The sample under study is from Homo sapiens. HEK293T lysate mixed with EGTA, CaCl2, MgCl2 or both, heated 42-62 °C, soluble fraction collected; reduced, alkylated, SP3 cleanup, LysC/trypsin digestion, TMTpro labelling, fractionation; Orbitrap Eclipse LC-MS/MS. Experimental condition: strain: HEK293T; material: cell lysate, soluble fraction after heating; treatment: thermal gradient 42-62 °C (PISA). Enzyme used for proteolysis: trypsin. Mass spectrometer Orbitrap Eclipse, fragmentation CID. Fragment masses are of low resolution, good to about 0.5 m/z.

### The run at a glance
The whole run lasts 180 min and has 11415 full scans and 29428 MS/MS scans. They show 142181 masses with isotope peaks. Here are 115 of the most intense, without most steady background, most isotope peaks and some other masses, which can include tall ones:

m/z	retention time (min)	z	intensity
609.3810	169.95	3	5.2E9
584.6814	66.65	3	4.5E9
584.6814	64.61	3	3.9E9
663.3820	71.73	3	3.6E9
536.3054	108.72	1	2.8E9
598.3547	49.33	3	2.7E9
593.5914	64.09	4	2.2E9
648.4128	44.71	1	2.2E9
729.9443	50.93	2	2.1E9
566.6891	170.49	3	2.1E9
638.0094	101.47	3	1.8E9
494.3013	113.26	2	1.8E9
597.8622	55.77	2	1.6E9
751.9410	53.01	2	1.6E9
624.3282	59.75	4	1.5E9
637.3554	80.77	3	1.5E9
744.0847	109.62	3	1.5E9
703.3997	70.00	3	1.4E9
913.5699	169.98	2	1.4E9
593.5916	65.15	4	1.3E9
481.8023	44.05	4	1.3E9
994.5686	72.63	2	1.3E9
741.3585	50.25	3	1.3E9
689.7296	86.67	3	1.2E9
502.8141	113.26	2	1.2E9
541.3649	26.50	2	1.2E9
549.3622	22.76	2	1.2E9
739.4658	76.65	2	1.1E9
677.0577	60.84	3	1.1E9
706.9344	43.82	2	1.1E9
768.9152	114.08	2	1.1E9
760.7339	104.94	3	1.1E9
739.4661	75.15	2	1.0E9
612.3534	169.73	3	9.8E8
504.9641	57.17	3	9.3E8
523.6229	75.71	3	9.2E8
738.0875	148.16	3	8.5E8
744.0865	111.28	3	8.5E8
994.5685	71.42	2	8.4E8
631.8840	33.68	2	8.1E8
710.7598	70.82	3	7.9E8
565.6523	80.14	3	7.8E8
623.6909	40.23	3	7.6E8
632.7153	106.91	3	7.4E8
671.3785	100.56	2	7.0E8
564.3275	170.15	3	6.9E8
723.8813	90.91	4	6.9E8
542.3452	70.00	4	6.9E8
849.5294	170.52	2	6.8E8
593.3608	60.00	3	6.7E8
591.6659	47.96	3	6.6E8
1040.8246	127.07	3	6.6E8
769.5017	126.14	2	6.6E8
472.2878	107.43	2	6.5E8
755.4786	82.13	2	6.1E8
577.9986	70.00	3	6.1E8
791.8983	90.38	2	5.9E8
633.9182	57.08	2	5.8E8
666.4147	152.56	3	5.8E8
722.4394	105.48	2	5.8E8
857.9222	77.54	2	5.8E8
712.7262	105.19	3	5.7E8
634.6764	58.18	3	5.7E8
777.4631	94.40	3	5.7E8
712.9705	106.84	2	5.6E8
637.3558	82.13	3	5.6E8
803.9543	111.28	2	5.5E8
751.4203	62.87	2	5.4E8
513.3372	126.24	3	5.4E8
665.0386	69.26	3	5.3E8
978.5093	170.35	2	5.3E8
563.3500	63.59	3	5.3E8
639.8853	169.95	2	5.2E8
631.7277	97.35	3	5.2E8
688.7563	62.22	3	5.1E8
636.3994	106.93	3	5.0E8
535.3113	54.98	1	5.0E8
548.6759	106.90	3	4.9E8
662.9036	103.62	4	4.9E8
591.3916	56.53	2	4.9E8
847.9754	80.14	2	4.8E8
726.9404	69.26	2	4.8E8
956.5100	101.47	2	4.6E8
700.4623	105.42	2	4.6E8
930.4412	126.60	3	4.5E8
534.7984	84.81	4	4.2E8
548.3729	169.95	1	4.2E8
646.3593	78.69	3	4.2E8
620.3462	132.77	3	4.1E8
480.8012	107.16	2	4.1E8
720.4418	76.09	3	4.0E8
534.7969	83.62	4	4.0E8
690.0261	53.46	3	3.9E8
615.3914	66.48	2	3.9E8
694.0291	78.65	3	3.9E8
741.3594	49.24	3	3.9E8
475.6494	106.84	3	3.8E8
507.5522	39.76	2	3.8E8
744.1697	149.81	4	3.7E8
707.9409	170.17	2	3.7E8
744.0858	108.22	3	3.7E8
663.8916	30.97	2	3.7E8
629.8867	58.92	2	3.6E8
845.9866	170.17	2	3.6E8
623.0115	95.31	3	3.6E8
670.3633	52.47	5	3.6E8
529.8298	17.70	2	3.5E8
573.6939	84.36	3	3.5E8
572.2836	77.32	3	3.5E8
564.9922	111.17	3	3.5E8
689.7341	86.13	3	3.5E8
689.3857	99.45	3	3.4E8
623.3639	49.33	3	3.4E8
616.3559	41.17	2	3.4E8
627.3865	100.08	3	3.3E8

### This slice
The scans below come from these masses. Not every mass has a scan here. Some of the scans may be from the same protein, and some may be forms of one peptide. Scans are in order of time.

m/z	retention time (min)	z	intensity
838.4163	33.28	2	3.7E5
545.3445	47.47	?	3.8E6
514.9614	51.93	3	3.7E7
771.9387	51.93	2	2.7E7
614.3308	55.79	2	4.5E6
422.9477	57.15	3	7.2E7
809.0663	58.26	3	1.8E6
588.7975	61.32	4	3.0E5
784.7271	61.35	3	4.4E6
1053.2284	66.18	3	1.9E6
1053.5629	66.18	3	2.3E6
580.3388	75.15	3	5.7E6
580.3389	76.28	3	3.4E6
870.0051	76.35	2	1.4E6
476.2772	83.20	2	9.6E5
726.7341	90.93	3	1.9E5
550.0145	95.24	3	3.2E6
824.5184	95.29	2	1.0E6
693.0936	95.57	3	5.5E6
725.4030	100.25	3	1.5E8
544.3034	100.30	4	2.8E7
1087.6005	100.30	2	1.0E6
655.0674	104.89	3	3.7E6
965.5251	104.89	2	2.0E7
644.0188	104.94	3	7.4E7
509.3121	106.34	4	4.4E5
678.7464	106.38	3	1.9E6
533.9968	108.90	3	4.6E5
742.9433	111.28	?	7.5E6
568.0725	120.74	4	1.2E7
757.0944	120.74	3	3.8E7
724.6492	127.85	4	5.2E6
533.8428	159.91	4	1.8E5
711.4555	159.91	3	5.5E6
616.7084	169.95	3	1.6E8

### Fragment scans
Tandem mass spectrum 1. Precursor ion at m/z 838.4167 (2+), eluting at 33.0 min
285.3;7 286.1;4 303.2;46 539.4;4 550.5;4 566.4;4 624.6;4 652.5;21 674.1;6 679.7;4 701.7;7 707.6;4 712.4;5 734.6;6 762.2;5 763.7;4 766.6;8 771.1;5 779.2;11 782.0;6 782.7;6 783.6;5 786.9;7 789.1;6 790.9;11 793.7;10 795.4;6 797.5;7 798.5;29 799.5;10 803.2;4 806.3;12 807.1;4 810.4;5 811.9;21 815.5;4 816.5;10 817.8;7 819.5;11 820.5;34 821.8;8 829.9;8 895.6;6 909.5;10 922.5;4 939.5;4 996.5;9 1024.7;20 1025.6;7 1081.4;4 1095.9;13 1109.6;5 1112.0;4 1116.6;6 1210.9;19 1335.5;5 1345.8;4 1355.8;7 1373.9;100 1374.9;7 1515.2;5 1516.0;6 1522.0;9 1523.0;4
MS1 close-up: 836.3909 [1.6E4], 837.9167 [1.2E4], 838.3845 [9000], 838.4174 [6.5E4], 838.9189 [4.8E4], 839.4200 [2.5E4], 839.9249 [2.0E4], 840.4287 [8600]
Peak annotations: none made
Rank 1: unassigned

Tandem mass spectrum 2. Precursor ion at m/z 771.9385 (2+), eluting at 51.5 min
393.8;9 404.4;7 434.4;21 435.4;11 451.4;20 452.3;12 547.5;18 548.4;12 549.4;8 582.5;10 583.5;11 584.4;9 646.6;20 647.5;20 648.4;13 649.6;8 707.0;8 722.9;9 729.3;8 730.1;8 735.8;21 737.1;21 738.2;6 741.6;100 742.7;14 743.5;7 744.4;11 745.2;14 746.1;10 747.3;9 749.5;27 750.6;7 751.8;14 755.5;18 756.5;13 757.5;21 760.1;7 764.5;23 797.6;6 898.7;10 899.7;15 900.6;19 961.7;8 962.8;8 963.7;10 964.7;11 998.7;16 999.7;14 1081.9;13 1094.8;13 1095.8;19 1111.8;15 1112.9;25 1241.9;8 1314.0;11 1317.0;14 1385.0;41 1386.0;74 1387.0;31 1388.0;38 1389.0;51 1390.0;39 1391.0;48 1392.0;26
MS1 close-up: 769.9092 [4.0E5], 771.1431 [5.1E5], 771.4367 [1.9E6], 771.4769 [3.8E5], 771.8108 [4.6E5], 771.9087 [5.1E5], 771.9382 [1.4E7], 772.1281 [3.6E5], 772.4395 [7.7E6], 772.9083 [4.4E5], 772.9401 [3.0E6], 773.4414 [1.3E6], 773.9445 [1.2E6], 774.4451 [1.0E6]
Peak annotations:
451.4,y1
582.5,y2
434.4,b1
547.5,b2
646.6,b3
961.7,b6
757.5,b4-H2O
Rank 1: [TMTpro]-ELVEGEMK[TMTpro] (prob. 90%)
Protein: Scaffold attachment factor B1 (SAFB, Q15424)

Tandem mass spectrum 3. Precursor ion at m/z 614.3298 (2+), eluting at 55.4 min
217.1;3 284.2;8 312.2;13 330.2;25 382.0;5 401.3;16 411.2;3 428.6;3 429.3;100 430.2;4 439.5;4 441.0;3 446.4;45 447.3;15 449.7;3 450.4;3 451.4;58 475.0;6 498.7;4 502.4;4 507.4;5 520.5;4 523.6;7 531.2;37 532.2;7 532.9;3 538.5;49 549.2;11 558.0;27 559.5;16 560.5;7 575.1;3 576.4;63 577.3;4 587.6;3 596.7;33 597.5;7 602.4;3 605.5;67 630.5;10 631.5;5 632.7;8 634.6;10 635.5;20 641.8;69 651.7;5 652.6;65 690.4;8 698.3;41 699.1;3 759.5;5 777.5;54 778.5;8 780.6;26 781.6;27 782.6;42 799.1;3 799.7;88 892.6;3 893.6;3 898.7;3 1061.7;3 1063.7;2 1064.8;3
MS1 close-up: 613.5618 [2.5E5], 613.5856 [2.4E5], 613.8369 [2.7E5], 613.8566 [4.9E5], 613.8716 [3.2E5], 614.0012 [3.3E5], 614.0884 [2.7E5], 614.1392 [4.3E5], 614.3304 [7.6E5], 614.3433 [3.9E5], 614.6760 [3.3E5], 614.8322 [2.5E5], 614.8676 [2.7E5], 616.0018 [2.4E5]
Peak annotations:
451.4,y1
538.5,y2
652.6,y3
799.7,y4
898.7,y5
507.4,y6^2
558.0,y7^2
330.2,b3
429.3,b4
576.4,b5
690.4,b6
777.5,b7
520.5,y2-H2O
634.6,y3-H2O
635.5,y3-NH3
781.6,y4-H2O
549.2,y7-H2O^2
312.2,b3-H2O
411.2,b4-H2O
759.5,b7-H2O
401.3,a4
605.5,parent-H2O^2
430.2,b4 iso1
577.3,b5 iso1
778.5,b7 iso1
Rank 1: [Acetyl]-ATDVFNSK[TMTpro] (prob. 99%)
Protein: Tumor necrosis factor alpha-induced protein 8 (TNFAIP8, O95379)

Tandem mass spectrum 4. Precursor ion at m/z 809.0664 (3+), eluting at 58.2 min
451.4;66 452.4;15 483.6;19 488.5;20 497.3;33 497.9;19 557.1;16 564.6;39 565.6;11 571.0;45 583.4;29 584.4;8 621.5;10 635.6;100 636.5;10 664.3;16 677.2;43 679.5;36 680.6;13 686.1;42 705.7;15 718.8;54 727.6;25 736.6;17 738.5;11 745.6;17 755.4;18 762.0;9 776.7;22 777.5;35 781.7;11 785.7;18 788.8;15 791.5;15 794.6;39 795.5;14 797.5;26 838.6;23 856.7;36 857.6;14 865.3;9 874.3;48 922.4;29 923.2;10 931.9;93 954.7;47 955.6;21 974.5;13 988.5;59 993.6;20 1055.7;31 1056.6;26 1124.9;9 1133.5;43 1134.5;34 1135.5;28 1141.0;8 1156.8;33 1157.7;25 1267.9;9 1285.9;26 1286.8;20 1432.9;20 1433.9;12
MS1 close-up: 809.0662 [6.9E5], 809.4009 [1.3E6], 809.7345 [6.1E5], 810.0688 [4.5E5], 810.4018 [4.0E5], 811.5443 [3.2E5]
Peak annotations:
451.4,y1
564.6,y2
679.5,y3
794.6,y4
954.7,y5
1055.7,y6
1156.8,y7
1285.9,y8
1432.9,y9
785.7,y10^2
922.4,y13^2
583.4,b2
755.4,b4
856.7,b5
993.6,b6
497.3,b6^2
571.0,b7^2
635.6,b8^2
686.1,b9^2
736.6,b10^2
874.3,b12^2
931.9,b13^2
838.6,b5-H2O
677.2,b9-H2O^2
865.3,b12-H2O^2
727.6,a4 or b10-H2O^2
776.7,y4-H2O or y10-H2O^2
452.4,y1 iso1
565.6,y2 iso1
584.4,b2 iso1
680.6,y3 iso1
795.5,y4 iso1
857.6,b5 iso1
955.6,y5 iso1
1157.7,y7 iso1
1286.8,y8 iso1
1433.9,y9 iso1
Rank 1: [TMTpro]-YDATTHFETTC[Carbamidomethyl]DDIK[TMTpro] (prob. 99%)
Protein: Rab GDP dissociation inhibitor beta (GDI2, P50395)

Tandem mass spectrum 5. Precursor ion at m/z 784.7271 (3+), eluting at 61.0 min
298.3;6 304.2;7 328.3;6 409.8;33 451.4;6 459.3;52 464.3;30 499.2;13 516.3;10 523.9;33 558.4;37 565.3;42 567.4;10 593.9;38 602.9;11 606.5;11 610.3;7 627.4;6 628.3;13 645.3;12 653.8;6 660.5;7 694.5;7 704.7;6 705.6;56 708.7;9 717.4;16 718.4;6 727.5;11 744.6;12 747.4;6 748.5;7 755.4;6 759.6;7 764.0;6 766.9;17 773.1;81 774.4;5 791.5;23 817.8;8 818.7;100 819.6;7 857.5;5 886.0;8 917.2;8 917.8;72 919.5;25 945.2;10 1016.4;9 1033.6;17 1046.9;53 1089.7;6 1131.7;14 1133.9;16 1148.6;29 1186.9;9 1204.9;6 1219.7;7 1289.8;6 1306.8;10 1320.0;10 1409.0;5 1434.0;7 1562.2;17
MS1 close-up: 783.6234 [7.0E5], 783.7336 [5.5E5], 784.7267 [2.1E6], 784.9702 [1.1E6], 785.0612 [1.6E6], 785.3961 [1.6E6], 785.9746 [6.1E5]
Peak annotations:
304.2,y2
464.3,y3
565.3,y4
694.5,y5
791.5,y6
919.5,y7
1033.6,y8
1148.6,y9
1219.7,y10
610.3,y10^2
1306.8,y11
653.8,y11^2
606.5,b3
705.6,b4
818.7,b5
917.8,b6
1046.9,b7
1133.9,b8
1204.9,b9
602.9,b9^2
1320.0,b10
660.5,b10^2
1434.0,b11
717.4,b11^2
945.2,b15^2
1089.7,b17^2
774.4,y6-NH3
1131.7,y9-NH3
1186.9,b9-H2O
593.9,b9-H2O^2
708.7,b11-H2O^2
1016.4,b16-H2O^2
819.6,b5 iso1
Rank 1: [TMTpro]-TSLVIVESADNQPETC[Carbamidomethyl]ER (prob. 99%)
Protein: Ankyrin-2 (ANK2, Q01484)

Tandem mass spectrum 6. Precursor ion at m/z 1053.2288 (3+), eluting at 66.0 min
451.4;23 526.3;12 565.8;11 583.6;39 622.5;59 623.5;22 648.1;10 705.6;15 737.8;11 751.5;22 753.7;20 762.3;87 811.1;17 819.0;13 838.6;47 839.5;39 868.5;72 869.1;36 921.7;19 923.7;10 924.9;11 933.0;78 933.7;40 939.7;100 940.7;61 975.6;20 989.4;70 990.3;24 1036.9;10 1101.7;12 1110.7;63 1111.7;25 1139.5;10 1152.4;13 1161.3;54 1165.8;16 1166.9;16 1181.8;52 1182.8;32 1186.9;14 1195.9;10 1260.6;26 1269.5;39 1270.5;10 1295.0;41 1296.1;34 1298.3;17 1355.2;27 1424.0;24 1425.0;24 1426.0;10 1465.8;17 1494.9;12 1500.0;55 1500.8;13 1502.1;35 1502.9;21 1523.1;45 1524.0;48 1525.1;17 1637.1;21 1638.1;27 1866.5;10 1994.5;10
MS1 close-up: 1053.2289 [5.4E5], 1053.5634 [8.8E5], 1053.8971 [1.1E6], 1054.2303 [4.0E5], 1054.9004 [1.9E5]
Peak annotations:
451.4,y1
622.5,y3
751.5,y4
838.6,y5
939.7,y6
1181.8,y8
1424.0,y10
737.8,b1
526.3,b4^2
1165.8,b5
583.6,b5^2
1523.1,b9
762.3,b9^2
989.4,b13^2
1166.9,y19-H2O^2
648.1,b6^2 or y9^2
921.7,b3 or y6-H2O
923.7,b12-H2O^2 or y15-H2O^2
1295.0,b6 or y9
623.5,y3 iso1
940.7,y6 iso1
1182.8,y8 iso1
1425.0,y10 iso1
1524.0,b9 iso1
Rank 1: [TMTpro]-K[TMTpro]AIEDEGGNPDEIEITSEGNK[TMTpro] (prob. 99%)
Protein: Scaffold attachment factor B1 (SAFB, Q15424)

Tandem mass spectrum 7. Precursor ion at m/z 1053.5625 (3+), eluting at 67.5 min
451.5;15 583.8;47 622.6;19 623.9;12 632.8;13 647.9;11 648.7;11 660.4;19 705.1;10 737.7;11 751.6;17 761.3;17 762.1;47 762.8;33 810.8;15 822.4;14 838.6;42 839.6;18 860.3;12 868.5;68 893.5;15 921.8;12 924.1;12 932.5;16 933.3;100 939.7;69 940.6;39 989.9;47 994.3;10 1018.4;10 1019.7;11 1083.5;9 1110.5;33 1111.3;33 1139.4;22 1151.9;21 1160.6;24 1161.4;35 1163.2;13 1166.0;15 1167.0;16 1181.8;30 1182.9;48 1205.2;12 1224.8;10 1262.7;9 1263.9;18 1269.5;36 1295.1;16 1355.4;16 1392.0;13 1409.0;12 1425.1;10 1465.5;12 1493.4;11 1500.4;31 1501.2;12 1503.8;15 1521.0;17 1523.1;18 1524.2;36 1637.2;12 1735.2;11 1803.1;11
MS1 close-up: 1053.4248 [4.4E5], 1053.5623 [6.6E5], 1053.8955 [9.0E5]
Peak annotations:
451.5,y1
622.6,y3
751.6,y4
838.6,y5
939.7,y6
1181.8,y8
737.7,b1
1166.0,b5
583.8,b5^2
1409.0,b8
705.1,b8^2
1523.1,b9
762.1,b9^2
810.8,b10^2
1735.2,b11
1110.5,b15^2
1521.0,y11-H2O
1392.0,b8-NH3
1151.9,b16-H2O^2
921.8,b3 or y6-H2O
932.5,y15^2 or b12^2
839.6,y5 iso1
940.6,y6 iso1
Rank 1: [TMTpro]-K[TMTpro]AIEDEGGNPDEIEITSEGNK[TMTpro] isolated at M+1 (prob. 75%); else [TMTpro]-K[TMTpro]AIEDEGGN[Deamidated]PDEIEITSEGNK[TMTpro] (prob. 25%)
Protein: Scaffold attachment factor B1 (SAFB, Q15424)

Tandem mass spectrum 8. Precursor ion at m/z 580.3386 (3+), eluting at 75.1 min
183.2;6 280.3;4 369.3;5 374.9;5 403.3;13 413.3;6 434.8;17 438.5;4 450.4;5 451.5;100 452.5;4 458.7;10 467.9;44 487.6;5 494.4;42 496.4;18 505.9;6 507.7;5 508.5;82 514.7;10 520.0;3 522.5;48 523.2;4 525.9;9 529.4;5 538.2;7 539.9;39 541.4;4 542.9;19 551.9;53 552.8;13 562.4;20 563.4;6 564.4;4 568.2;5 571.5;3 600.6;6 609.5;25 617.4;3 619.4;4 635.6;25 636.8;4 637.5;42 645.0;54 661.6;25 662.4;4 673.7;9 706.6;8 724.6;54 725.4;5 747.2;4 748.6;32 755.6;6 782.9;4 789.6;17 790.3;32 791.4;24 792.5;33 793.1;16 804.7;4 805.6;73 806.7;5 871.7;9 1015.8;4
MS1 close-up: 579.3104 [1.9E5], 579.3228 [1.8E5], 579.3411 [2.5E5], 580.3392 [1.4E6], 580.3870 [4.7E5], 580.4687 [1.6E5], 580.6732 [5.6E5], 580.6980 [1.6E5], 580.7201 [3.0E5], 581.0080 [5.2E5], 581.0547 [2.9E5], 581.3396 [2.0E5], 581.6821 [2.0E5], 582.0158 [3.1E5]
Peak annotations:
451.5,y1
522.5,y2
637.5,y3
724.6,y4
467.9,y6^2
496.4,y7^2
748.6,b4
805.6,b5
403.3,b5^2
1015.8,b7
508.5,b7^2
551.9,b8^2
609.5,b9^2
645.0,b10^2
706.6,y4-H2O
542.9,b8-H2O^2
452.5,y1 iso1
725.4,y4 iso1
806.7,b5 iso1
Rank 1: [TMTpro]-MAQLGPISDAK[TMTpro] (prob. 99%)
Protein: Integrator complex subunit 14 (INTS14, Q96SY0)

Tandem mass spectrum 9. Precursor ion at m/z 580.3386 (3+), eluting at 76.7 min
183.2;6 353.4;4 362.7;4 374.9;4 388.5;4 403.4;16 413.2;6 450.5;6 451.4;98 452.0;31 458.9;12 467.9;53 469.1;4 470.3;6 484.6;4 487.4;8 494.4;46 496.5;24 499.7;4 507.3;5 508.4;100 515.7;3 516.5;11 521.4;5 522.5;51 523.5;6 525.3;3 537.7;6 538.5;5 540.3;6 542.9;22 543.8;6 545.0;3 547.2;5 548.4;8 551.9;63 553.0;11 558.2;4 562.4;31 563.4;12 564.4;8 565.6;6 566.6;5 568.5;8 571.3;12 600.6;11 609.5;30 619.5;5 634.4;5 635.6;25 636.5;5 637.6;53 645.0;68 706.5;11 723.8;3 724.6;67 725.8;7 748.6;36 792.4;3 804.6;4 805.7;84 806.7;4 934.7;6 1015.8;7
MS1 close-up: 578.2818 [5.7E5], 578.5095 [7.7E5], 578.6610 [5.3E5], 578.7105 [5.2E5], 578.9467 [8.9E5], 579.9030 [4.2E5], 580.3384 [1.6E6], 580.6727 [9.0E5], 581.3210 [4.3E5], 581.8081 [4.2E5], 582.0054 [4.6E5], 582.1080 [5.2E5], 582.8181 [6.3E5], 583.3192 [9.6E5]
Same precursor as scan 8, but 2 min later. Recurring here: that scan's b9^2, b10^2, y1, y2, y3, y4, y6^2 and y7^2.
Peak annotations:
451.4,y1
522.5,y2
637.6,y3
724.6,y4
934.7,y6
467.9,y6^2
496.5,y7^2
635.6,b3
748.6,b4
805.7,b5
403.4,b5^2
452.0,b6^2
1015.8,b7
508.4,b7^2
551.9,b8^2
609.5,b9^2
645.0,b10^2
706.5,y4-H2O
458.9,y6-H2O^2
542.9,b8-H2O^2
600.6,b9-H2O^2
523.5,y2 iso1
636.5,b3 iso1
806.7,b5 iso1
Rank 1: [TMTpro]-MAQLGPISDAK[TMTpro] (prob. 99%)
Protein: Integrator complex subunit 14 (INTS14, Q96SY0)

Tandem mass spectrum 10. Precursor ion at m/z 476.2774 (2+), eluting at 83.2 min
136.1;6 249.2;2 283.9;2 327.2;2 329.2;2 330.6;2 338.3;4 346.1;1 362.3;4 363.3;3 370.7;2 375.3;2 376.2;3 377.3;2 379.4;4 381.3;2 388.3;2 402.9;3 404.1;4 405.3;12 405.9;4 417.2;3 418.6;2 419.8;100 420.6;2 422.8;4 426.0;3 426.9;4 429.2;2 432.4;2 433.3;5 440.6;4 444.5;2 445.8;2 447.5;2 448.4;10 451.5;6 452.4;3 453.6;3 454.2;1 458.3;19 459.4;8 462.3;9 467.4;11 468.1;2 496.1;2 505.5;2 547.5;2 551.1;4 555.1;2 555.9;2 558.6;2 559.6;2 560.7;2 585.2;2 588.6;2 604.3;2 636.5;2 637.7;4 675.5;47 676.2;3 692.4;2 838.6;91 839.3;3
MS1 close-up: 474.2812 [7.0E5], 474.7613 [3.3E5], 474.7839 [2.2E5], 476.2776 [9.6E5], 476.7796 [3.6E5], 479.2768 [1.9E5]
Peak annotations: none made
Rank 1: no peptide assigned

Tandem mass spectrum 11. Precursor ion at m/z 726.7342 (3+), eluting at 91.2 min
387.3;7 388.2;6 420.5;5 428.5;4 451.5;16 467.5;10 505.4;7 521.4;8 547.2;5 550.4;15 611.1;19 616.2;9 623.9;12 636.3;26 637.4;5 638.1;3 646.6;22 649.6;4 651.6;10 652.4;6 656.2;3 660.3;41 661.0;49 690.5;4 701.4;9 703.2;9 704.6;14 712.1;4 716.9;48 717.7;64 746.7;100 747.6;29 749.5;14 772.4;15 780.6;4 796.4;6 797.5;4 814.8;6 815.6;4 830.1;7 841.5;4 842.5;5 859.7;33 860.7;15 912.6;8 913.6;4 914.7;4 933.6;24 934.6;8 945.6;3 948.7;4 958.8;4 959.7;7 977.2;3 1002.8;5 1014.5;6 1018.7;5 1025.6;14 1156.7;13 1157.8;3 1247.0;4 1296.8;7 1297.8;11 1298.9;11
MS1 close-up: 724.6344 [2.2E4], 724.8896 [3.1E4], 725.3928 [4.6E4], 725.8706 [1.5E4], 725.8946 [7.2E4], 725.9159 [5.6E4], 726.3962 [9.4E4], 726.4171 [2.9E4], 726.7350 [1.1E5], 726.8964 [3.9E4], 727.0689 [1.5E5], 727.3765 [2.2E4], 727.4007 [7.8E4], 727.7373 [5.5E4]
Peak annotations:
451.5,y1
550.4,y2
649.6,y3
746.7,y4
859.7,y5
958.8,y6
623.9,y8^2
772.4,y10^2
521.4,b2
636.3,b3
796.4,b4
933.6,b5
467.5,b5^2
611.1,b7^2
660.3,b8^2
716.9,b9^2
651.6,b8-H2O^2
637.4,b3 iso1
747.6,y4 iso1
797.5,b4 iso1
860.7,y5 iso1
934.6,b5 iso1
Rank 1: [TMTpro]-TDDC[Carbamidomethyl]HPW[Trp->Kynurenin]VLPVVK[TMTpro] (prob. 90%)
Protein: Aspartate aminotransferase, cytoplasmic (GOT1, P17174)

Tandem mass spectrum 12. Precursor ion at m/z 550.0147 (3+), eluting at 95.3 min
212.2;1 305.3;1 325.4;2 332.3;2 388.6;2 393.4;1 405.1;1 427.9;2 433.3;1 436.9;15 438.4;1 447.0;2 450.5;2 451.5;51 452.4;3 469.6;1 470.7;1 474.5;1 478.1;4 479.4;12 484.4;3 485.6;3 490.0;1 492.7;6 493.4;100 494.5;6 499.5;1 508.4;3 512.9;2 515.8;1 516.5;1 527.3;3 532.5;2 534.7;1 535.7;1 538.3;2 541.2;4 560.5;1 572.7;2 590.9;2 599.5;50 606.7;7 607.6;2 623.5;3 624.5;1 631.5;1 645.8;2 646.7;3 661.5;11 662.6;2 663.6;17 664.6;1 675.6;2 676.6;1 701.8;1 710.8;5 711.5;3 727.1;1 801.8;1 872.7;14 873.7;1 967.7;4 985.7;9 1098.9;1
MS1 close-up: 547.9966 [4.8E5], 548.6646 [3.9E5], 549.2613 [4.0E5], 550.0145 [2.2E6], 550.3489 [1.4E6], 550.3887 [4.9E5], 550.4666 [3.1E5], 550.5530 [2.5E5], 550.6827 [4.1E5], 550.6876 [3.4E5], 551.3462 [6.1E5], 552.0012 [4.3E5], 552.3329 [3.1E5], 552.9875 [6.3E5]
Peak annotations:
451.5,y1
663.6,y3
332.3,y3^2
661.5,b3
872.7,b5
436.9,b5^2
985.7,b6
493.4,b6^2
599.5,b8^2
532.5,y2-H2O
427.9,b5-H2O^2
967.7,b6-H2O
484.4,b6-H2O^2
452.4,y1 iso1
662.6,b3 iso1
664.6,y3 iso1
873.7,b5 iso1
Rank 1: [TMTpro]-QLDPNLLVK[TMTpro] (prob. 99%)
Protein: Trinucleotide repeat-containing gene 6A protein (TNRC6A, Q8NDV7)

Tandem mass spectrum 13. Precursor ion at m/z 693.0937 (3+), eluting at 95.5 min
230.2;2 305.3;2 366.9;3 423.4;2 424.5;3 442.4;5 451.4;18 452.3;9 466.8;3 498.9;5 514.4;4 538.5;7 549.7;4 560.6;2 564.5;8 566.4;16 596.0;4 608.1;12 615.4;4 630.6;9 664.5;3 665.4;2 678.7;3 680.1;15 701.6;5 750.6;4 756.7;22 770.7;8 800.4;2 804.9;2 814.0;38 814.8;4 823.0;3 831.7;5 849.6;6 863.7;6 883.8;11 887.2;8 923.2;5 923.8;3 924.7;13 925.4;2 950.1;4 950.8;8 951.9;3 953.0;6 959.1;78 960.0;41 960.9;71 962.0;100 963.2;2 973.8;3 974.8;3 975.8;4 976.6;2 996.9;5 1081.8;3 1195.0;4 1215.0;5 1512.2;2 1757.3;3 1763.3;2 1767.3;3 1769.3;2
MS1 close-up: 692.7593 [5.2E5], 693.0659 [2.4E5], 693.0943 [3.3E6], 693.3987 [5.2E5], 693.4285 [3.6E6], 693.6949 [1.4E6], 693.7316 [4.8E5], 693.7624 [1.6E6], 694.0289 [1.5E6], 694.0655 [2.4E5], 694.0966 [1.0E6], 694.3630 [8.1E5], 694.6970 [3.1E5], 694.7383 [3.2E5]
Peak annotations:
451.4,y1
883.8,y2
442.4,y2^2
996.9,y3
1215.0,y5
608.1,y5^2
664.5,y6^2
1512.2,y8
756.7,y8^2
566.4,b2
750.6,b4
863.7,b5
950.8,b6
1081.8,b7
423.4,b5-H2O^2
424.5,a1
538.5,a2
814.0,y9^2 or b9^2
951.9,b6 iso1
Rank 1: [TMTpro]-FNPSISMIK[TMTpro]K[TMTpro] (prob. 99%)
Protein: Cullin-2 (CUL2, Q13617)

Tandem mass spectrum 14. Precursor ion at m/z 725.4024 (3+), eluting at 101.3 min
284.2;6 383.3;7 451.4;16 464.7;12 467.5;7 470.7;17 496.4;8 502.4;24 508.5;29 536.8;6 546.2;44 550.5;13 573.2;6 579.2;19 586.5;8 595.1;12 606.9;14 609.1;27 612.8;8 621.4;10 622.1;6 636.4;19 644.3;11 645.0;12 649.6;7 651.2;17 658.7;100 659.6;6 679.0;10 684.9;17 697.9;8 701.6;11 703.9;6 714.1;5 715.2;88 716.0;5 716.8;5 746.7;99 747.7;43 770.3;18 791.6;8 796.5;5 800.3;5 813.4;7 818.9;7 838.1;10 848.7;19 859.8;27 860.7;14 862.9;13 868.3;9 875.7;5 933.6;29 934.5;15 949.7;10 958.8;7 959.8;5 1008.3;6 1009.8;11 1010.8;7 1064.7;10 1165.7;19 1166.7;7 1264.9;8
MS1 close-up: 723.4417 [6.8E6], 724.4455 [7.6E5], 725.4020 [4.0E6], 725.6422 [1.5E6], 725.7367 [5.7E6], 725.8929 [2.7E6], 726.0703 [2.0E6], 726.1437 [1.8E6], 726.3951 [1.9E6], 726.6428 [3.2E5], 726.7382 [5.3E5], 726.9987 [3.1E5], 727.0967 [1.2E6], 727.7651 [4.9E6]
Compared with scan 11, the neutral mass is about 4.00 Da lighter. Shared peaks include scan 11's b5, b5^2, y1, y2, y3, y4, y5 and y6. Moved by the same mass, divided by the ion's charge: scan 11's b7^2 to 609.1, b8^2 to 658.7, b9^2 to 715.2, y8^2 to 621.4, y10^2 to 770.3.
Peak annotations:
451.4,y1
550.5,y2
649.6,y3
746.7,y4
859.8,y5
958.8,y6
573.2,y7^2
621.4,y8^2
770.3,y10^2
636.4,b3
796.5,b4
933.6,b5
467.5,b5^2
609.1,b7^2
658.7,b8^2
715.2,b9^2
862.9,b12^2
546.2,y11-H2O^3
747.7,y4 iso1
860.7,y5 iso1
934.5,b5 iso1
959.8,y6 iso1
Rank 1: [TMTpro]-TDDC[Carbamidomethyl]HPWVLPVVK[TMTpro] (prob. 99%)
Protein: Aspartate aminotransferase, cytoplasmic (GOT1, P17174)

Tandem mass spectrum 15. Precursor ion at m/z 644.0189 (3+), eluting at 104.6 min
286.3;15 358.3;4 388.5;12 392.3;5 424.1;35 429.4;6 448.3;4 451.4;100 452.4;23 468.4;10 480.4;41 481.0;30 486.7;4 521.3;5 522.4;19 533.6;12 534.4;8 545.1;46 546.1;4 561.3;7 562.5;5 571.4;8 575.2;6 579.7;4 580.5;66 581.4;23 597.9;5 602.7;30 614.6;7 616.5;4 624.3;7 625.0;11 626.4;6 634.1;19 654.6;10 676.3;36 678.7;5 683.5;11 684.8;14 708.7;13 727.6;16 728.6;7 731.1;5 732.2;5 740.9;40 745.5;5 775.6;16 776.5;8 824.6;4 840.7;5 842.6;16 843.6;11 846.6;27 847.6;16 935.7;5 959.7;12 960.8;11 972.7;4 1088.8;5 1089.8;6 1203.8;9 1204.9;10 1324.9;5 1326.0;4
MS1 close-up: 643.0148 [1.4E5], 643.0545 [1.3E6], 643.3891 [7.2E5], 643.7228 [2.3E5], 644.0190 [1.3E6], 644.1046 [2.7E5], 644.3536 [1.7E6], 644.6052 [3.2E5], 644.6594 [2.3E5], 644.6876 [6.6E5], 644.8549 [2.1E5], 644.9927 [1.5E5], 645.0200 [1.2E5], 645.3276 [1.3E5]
Peak annotations:
451.4,y1
580.5,y2
727.6,y3
842.6,y4
486.7,y5^2
775.6,b4
388.5,b4^2
846.6,b5
424.1,b5^2
959.7,b6
480.4,b6^2
1088.8,b7
545.1,b7^2
1203.8,b8
602.7,b8^2
676.3,b9^2
824.6,y4-H2O
634.1,y8-H2O^2
452.4,y1 iso1
581.4,y2 iso1
728.6,y3 iso1
776.5,b4 iso1
843.6,y4 iso1
847.6,b5 iso1
Rank 1: [TMTpro]-NNLEALEDFEK[TMTpro] (prob. 99%)
Protein: Lipocalin-1 (LCN1, P31025) (or a close relative)

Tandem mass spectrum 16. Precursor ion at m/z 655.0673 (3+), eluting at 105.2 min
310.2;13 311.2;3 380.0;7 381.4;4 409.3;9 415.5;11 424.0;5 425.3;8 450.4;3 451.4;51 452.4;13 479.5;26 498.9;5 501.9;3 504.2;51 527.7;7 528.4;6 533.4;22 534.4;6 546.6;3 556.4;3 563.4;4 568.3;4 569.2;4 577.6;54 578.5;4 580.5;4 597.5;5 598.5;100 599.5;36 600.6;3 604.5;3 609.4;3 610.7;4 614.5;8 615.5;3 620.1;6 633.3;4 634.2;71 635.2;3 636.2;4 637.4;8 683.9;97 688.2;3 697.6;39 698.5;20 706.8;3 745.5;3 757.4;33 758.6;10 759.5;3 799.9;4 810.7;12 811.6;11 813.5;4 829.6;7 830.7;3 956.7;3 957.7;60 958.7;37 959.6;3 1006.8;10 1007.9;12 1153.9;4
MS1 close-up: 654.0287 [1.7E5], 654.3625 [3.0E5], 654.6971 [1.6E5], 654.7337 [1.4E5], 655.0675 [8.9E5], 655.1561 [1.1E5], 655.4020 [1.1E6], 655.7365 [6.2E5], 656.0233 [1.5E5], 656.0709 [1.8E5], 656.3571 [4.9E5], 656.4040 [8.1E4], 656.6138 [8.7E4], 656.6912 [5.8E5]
Peak annotations:
451.4,y1
598.5,y2
697.6,y3
810.7,y4
1006.8,y6
504.2,y6^2
533.4,b2
829.6,b5
415.5,b5^2
957.7,b6
479.5,b6^2
1153.9,b8
577.6,b8^2
634.2,b9^2
683.9,b10^2
757.4,b11^2
580.5,y2-H2O
452.4,y1 iso1
534.4,b2 iso1
599.5,y2 iso1
698.5,y3 iso1
830.7,b5 iso1
958.7,b6 iso1
Rank 1: [TMTpro]-EVPQAQPVLVFK[TMTpro] (prob. 99%)
Protein: Aspartate aminotransferase, cytoplasmic (GOT1, P17174)

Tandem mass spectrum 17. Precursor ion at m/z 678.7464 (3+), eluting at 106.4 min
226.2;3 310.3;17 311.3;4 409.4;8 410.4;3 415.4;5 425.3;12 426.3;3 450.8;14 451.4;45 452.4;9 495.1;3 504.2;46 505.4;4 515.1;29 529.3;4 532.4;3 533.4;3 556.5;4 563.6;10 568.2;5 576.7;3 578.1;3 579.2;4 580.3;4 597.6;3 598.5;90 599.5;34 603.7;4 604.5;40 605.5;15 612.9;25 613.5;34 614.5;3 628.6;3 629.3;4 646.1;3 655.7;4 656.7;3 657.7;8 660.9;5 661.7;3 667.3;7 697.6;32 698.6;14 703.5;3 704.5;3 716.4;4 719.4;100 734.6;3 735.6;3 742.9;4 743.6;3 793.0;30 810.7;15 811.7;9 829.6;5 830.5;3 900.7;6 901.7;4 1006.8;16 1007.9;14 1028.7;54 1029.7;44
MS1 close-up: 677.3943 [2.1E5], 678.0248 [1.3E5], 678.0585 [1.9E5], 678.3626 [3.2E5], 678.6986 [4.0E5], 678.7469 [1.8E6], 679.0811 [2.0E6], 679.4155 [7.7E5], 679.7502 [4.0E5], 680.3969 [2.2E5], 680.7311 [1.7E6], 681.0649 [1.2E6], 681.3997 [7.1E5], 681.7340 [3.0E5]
Against scan 16, the neutral mass is about 71.04 Da heavier. The peaks in common include that scan's y1, y2, y3, y4, y6 and y6^2. Shifted by that mass, divided by the ion's charge: that scan's b2 to 604.5 (b3 here), b5 to 900.7 (b6 here), b5^2 to 450.8 (b6^2 here), b6 to 1028.7 (b7 here), b6^2 to 515.1 (b7^2 here).
Peak annotations:
451.4,y1
598.5,y2
697.6,y3
810.7,y4
1006.8,y6
504.2,y6^2
568.2,y7^2
604.5,b3
829.6,b5
900.7,b6
450.8,b6^2
1028.7,b7
515.1,b7^2
563.6,b8^2
612.9,b9^2
793.0,b12^2
452.4,y1 iso1
599.5,y2 iso1
605.5,b3 iso1
698.6,y3 iso1
811.7,y4 iso1
830.5,b5 iso1
901.7,b6 iso1
1029.7,b7 iso1
Rank 1: [TMTpro]-AEVPQAQPVLVFK[TMTpro] (prob. 99%)
Protein: Aspartate aminotransferase, cytoplasmic (GOT1, P17174)

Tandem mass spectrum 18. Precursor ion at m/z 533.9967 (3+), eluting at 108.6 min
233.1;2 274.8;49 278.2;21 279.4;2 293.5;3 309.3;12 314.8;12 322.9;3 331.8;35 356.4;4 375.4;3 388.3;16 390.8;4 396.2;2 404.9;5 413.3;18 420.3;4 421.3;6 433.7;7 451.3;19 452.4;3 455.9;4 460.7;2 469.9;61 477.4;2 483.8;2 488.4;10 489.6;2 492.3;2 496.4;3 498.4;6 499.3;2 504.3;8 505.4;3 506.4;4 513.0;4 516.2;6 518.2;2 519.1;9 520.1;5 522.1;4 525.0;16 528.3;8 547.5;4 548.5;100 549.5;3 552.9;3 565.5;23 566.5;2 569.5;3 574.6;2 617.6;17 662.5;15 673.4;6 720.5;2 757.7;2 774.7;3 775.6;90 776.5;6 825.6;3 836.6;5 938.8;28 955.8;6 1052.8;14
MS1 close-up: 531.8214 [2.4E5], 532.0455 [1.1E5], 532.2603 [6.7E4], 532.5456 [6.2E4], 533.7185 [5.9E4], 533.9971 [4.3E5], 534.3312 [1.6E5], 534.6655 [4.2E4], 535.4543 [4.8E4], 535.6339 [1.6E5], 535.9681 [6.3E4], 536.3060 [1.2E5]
Peak annotations:
451.3,y1
548.5,y2
274.8,y2^2
825.6,y4
413.3,y4^2
565.5,b2
775.6,b4
388.3,b4^2
1052.8,b6
547.5,b2-H2O
331.8,y3^2 or b3^2
469.9,y5^2 or b5^2
662.5,y3 or b3
938.8,y5 or b5
528.3,parent-H2O^3
549.5,y2 iso1
566.5,b2 iso1
776.5,b4 iso1
Rank 1: [TMTpro]-FLPIYNPK[TMTpro] (prob. 99%)
Protein: Unconventional myosin-IXa (MYO9A, B2RTY4) (or a close relative)

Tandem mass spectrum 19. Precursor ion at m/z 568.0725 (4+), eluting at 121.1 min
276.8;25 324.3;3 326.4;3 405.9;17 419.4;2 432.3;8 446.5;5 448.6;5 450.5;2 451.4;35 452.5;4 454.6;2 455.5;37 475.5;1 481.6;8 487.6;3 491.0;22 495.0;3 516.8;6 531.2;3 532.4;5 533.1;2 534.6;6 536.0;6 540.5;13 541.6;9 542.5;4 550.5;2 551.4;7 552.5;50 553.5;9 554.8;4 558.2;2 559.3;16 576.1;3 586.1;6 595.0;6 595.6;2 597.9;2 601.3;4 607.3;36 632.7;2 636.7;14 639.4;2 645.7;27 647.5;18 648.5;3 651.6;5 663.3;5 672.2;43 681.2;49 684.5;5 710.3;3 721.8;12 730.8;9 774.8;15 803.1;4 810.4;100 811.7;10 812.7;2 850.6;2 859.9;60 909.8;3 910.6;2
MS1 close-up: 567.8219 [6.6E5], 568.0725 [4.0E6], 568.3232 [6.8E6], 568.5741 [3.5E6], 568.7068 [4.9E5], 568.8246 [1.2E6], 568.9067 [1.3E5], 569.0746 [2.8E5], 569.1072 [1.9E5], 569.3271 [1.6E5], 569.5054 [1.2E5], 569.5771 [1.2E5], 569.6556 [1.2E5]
Peak annotations:
451.4,y1
552.5,y2
276.8,y2^2
651.6,y3
551.4,y7^2
595.0,y8^2
645.7,y9^2
681.2,y10^2
730.8,y11^2
419.4,b1
532.4,b2
647.5,b3
405.9,b4^2
455.5,b5^2
491.0,b6^2
774.8,b11^2
859.9,b13^2
636.7,y9-H2O^2
810.4,b4 or b12^2
452.5,y1 iso1
553.5,y2 iso1
648.5,b3 iso1
Rank 1: [TMTpro]-NLDYVATSIHEAVTK[TMTpro] (prob. 99%)
Protein: Aspartate aminotransferase, cytoplasmic (GOT1, P17174)

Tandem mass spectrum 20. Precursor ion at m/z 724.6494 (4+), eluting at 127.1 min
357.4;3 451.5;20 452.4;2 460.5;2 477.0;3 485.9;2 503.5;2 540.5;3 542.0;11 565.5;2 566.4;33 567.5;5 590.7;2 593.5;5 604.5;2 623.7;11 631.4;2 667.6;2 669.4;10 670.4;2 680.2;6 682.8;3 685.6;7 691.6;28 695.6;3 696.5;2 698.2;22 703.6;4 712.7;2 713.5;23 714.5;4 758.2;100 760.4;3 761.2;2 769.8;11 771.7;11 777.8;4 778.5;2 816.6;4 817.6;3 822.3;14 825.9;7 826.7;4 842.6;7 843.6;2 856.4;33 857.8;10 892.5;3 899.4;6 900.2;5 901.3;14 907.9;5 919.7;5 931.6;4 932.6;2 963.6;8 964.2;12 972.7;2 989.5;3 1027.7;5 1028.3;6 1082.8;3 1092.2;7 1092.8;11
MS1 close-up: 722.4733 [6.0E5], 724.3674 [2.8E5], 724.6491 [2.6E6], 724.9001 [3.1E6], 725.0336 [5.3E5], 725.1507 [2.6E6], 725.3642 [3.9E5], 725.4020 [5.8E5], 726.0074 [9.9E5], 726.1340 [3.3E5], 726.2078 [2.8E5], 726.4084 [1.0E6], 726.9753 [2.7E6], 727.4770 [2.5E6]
Peak annotations:
451.5,y1
566.4,y2
713.5,y3
842.6,y4
691.6,y9^2
769.8,y10^2
907.9,y12^2
703.6,b4
919.7,b6
1082.8,b7
542.0,b7^2
623.7,b8^2
680.2,b9^2
758.2,b10^2
856.4,b12^2
963.6,b14^2
1027.7,b15^2
1092.2,b16^2
685.6,b4-H2O
452.4,y1 iso1
567.5,y2 iso1
714.5,y3 iso1
843.6,y4 iso1
Rank 1: [TMTpro]-VVTVSEYYLRPVSQQEFDK[TMTpro] (prob. 99%)
Protein: G-patch domain and KOW motifs-containing protein (GPKOW, Q92917)

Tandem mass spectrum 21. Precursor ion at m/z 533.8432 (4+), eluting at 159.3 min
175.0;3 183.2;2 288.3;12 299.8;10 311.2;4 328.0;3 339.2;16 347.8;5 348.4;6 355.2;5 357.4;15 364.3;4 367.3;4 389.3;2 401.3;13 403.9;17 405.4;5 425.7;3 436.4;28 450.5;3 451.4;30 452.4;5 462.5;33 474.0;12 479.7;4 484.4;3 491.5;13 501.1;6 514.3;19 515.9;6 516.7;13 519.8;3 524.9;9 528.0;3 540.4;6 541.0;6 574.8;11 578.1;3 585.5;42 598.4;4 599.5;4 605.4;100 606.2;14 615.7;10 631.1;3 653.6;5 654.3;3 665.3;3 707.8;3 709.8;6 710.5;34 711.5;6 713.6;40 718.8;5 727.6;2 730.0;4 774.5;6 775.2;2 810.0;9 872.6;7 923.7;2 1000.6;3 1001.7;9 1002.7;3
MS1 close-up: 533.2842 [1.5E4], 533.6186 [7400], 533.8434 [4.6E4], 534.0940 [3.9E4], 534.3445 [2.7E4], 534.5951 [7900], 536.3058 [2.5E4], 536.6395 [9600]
Peak annotations:
288.3,y2
401.3,y3
514.3,y4
585.5,y5
713.6,y6
357.4,y6^2
923.7,y8
462.5,y8^2
491.5,b3^2
605.4,b5^2
710.5,b7^2
774.5,b8^2
810.0,b9^2
Rank 1: [TMTpro]-K[TMTpro]LMVEPLQAILIR (prob. 99%)
Protein: Cullin-2 (CUL2, Q13617)

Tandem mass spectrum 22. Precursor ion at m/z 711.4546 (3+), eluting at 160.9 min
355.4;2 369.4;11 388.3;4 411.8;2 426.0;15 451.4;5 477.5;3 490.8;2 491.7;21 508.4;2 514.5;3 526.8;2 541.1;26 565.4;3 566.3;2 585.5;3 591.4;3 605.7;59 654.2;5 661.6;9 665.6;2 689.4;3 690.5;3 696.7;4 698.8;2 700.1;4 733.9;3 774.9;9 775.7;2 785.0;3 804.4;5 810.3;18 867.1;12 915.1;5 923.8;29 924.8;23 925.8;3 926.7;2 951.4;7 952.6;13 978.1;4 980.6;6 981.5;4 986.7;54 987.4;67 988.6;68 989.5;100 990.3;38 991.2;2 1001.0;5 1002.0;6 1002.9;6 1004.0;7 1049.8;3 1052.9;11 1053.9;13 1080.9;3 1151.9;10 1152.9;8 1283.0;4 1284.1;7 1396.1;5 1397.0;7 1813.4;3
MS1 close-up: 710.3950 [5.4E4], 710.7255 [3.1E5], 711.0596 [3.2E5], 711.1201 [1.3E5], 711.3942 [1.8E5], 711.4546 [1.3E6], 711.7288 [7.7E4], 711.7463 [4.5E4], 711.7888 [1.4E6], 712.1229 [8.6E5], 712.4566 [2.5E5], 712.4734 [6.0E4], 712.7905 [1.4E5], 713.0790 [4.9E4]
Same neutral mass as scan 21, at another charge, but 2 min later. The peaks in common include that scan's b3^2, b5^2, b8^2, b9^2, y4, y5 and y8.
Peak annotations:
514.5,y4
585.5,y5
923.8,y8
1052.9,y9
1151.9,y10
1283.0,y11
1396.1,y12
698.8,y12^2
369.4,b1^2
426.0,b2^2
491.7,b3^2
1080.9,b4
541.1,b4^2
605.7,b5^2
654.2,b6^2
774.9,b8^2
810.3,b9^2
1152.9,y10 iso1
Rank 1: [TMTpro]-K[TMTpro]LMVEPLQAILIR (prob. 99%)
Protein: Cullin-2 (CUL2, Q13617)

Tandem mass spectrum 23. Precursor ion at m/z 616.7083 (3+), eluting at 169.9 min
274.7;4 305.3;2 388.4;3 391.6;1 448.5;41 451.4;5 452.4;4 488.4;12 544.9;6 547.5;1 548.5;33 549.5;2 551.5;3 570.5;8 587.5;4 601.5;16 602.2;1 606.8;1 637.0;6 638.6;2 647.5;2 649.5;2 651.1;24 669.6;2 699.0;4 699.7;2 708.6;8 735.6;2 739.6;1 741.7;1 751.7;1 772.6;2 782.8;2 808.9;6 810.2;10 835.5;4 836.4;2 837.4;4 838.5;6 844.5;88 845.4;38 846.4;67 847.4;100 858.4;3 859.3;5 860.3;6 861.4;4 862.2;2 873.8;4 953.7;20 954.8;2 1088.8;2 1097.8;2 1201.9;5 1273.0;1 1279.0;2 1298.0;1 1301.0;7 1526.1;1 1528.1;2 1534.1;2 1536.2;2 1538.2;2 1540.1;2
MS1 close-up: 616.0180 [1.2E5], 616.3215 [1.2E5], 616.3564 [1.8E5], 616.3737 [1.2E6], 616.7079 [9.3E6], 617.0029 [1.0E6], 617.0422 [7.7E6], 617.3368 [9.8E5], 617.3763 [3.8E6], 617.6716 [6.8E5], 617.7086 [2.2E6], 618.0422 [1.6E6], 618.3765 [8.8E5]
Peak annotations: none made
Rank 1: no confident match

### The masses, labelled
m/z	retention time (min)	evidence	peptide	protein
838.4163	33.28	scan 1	unlabelled	-
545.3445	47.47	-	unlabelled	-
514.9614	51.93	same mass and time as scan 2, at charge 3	[TMTpro]-ELVEGEMK[TMTpro]	SAFB
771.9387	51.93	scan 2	[TMTpro]-ELVEGEMK[TMTpro]	SAFB
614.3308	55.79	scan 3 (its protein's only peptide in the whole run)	[Acetyl]-ATDVFNSK[TMTpro]	TNFAIP8 (rests on one peptide)
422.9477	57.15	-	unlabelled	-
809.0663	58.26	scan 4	[TMTpro]-YDATTHFETTC[Carbamidomethyl]DDIK[TMTpro]	GDI2
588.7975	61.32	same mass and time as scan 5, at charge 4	[TMTpro]-TSLVIVESADNQPETC[Carbamidomethyl]ER	ANK2
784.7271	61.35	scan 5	[TMTpro]-TSLVIVESADNQPETC[Carbamidomethyl]ER	ANK2
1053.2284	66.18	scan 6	[TMTpro]-K[TMTpro]AIEDEGGNPDEIEITSEGNK[TMTpro]	SAFB
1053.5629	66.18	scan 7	[TMTpro]-K[TMTpro]AIEDEGGNPDEIEITSEGNK[TMTpro] isolated at M+1 (uncertain)	SAFB
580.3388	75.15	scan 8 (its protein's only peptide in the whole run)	[TMTpro]-MAQLGPISDAK[TMTpro]	INTS14 (rests on one peptide)
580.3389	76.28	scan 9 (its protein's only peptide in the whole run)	[TMTpro]-MAQLGPISDAK[TMTpro]	INTS14 (rests on one peptide)
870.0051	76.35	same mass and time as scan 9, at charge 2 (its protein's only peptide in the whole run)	[TMTpro]-MAQLGPISDAK[TMTpro]	INTS14 (rests on one peptide)
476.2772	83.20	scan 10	unlabelled	-
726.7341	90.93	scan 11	[TMTpro]-TDDC[Carbamidomethyl]HPW[Trp->Kynurenin]VLPVVK[TMTpro]	GOT1
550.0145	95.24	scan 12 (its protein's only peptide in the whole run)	[TMTpro]-QLDPNLLVK[TMTpro]	TNRC6A (rests on one peptide)
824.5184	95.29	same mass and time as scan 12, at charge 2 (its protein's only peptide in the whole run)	[TMTpro]-QLDPNLLVK[TMTpro]	TNRC6A (rests on one peptide)
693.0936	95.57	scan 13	[TMTpro]-FNPSISMIK[TMTpro]K[TMTpro]	CUL2
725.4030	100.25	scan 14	[TMTpro]-TDDC[Carbamidomethyl]HPWVLPVVK[TMTpro]	GOT1
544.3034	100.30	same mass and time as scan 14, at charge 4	[TMTpro]-TDDC[Carbamidomethyl]HPWVLPVVK[TMTpro]	GOT1
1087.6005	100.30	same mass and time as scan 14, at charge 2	[TMTpro]-TDDC[Carbamidomethyl]HPWVLPVVK[TMTpro]	GOT1
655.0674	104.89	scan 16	[TMTpro]-EVPQAQPVLVFK[TMTpro]	GOT1
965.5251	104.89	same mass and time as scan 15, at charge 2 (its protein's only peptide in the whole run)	[TMTpro]-NNLEALEDFEK[TMTpro]	LCN1 (or a close relative) (rests on one peptide)
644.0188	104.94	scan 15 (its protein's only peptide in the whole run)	[TMTpro]-NNLEALEDFEK[TMTpro]	LCN1 (or a close relative) (rests on one peptide)
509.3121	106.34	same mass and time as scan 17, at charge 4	[TMTpro]-AEVPQAQPVLVFK[TMTpro]	GOT1
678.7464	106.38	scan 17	[TMTpro]-AEVPQAQPVLVFK[TMTpro]	GOT1
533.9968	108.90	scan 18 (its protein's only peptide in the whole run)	[TMTpro]-FLPIYNPK[TMTpro]	MYO9A (or a close relative) (rests on one peptide)
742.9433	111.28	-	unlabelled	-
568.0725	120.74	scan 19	[TMTpro]-NLDYVATSIHEAVTK[TMTpro]	GOT1
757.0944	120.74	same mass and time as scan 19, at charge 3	[TMTpro]-NLDYVATSIHEAVTK[TMTpro]	GOT1
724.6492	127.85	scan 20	[TMTpro]-VVTVSEYYLRPVSQQEFDK[TMTpro]	GPKOW
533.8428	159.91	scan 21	[TMTpro]-K[TMTpro]LMVEPLQAILIR	CUL2
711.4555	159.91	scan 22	[TMTpro]-K[TMTpro]LMVEPLQAILIR	CUL2
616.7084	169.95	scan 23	unlabelled	-

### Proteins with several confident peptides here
- Scans 2, 6 and 7: 2 peptides of Scaffold attachment factor B1 (SAFB, Q15424). These scans cover residues 63-83 and 165-172 of its 915 residues.
- Scans 11, 14, 16, 17 and 19: 4 peptides of Aspartate aminotransferase, cytoplasmic (GOT1, P17174). These scans cover residues 8-20, 43-55 and 397-411 of its 413 residues.
- Scans 13, 21 and 22: 2 peptides of Cullin-2 (CUL2, Q13617). These scans cover residues 149-161 and 711-720 of its 745 residues.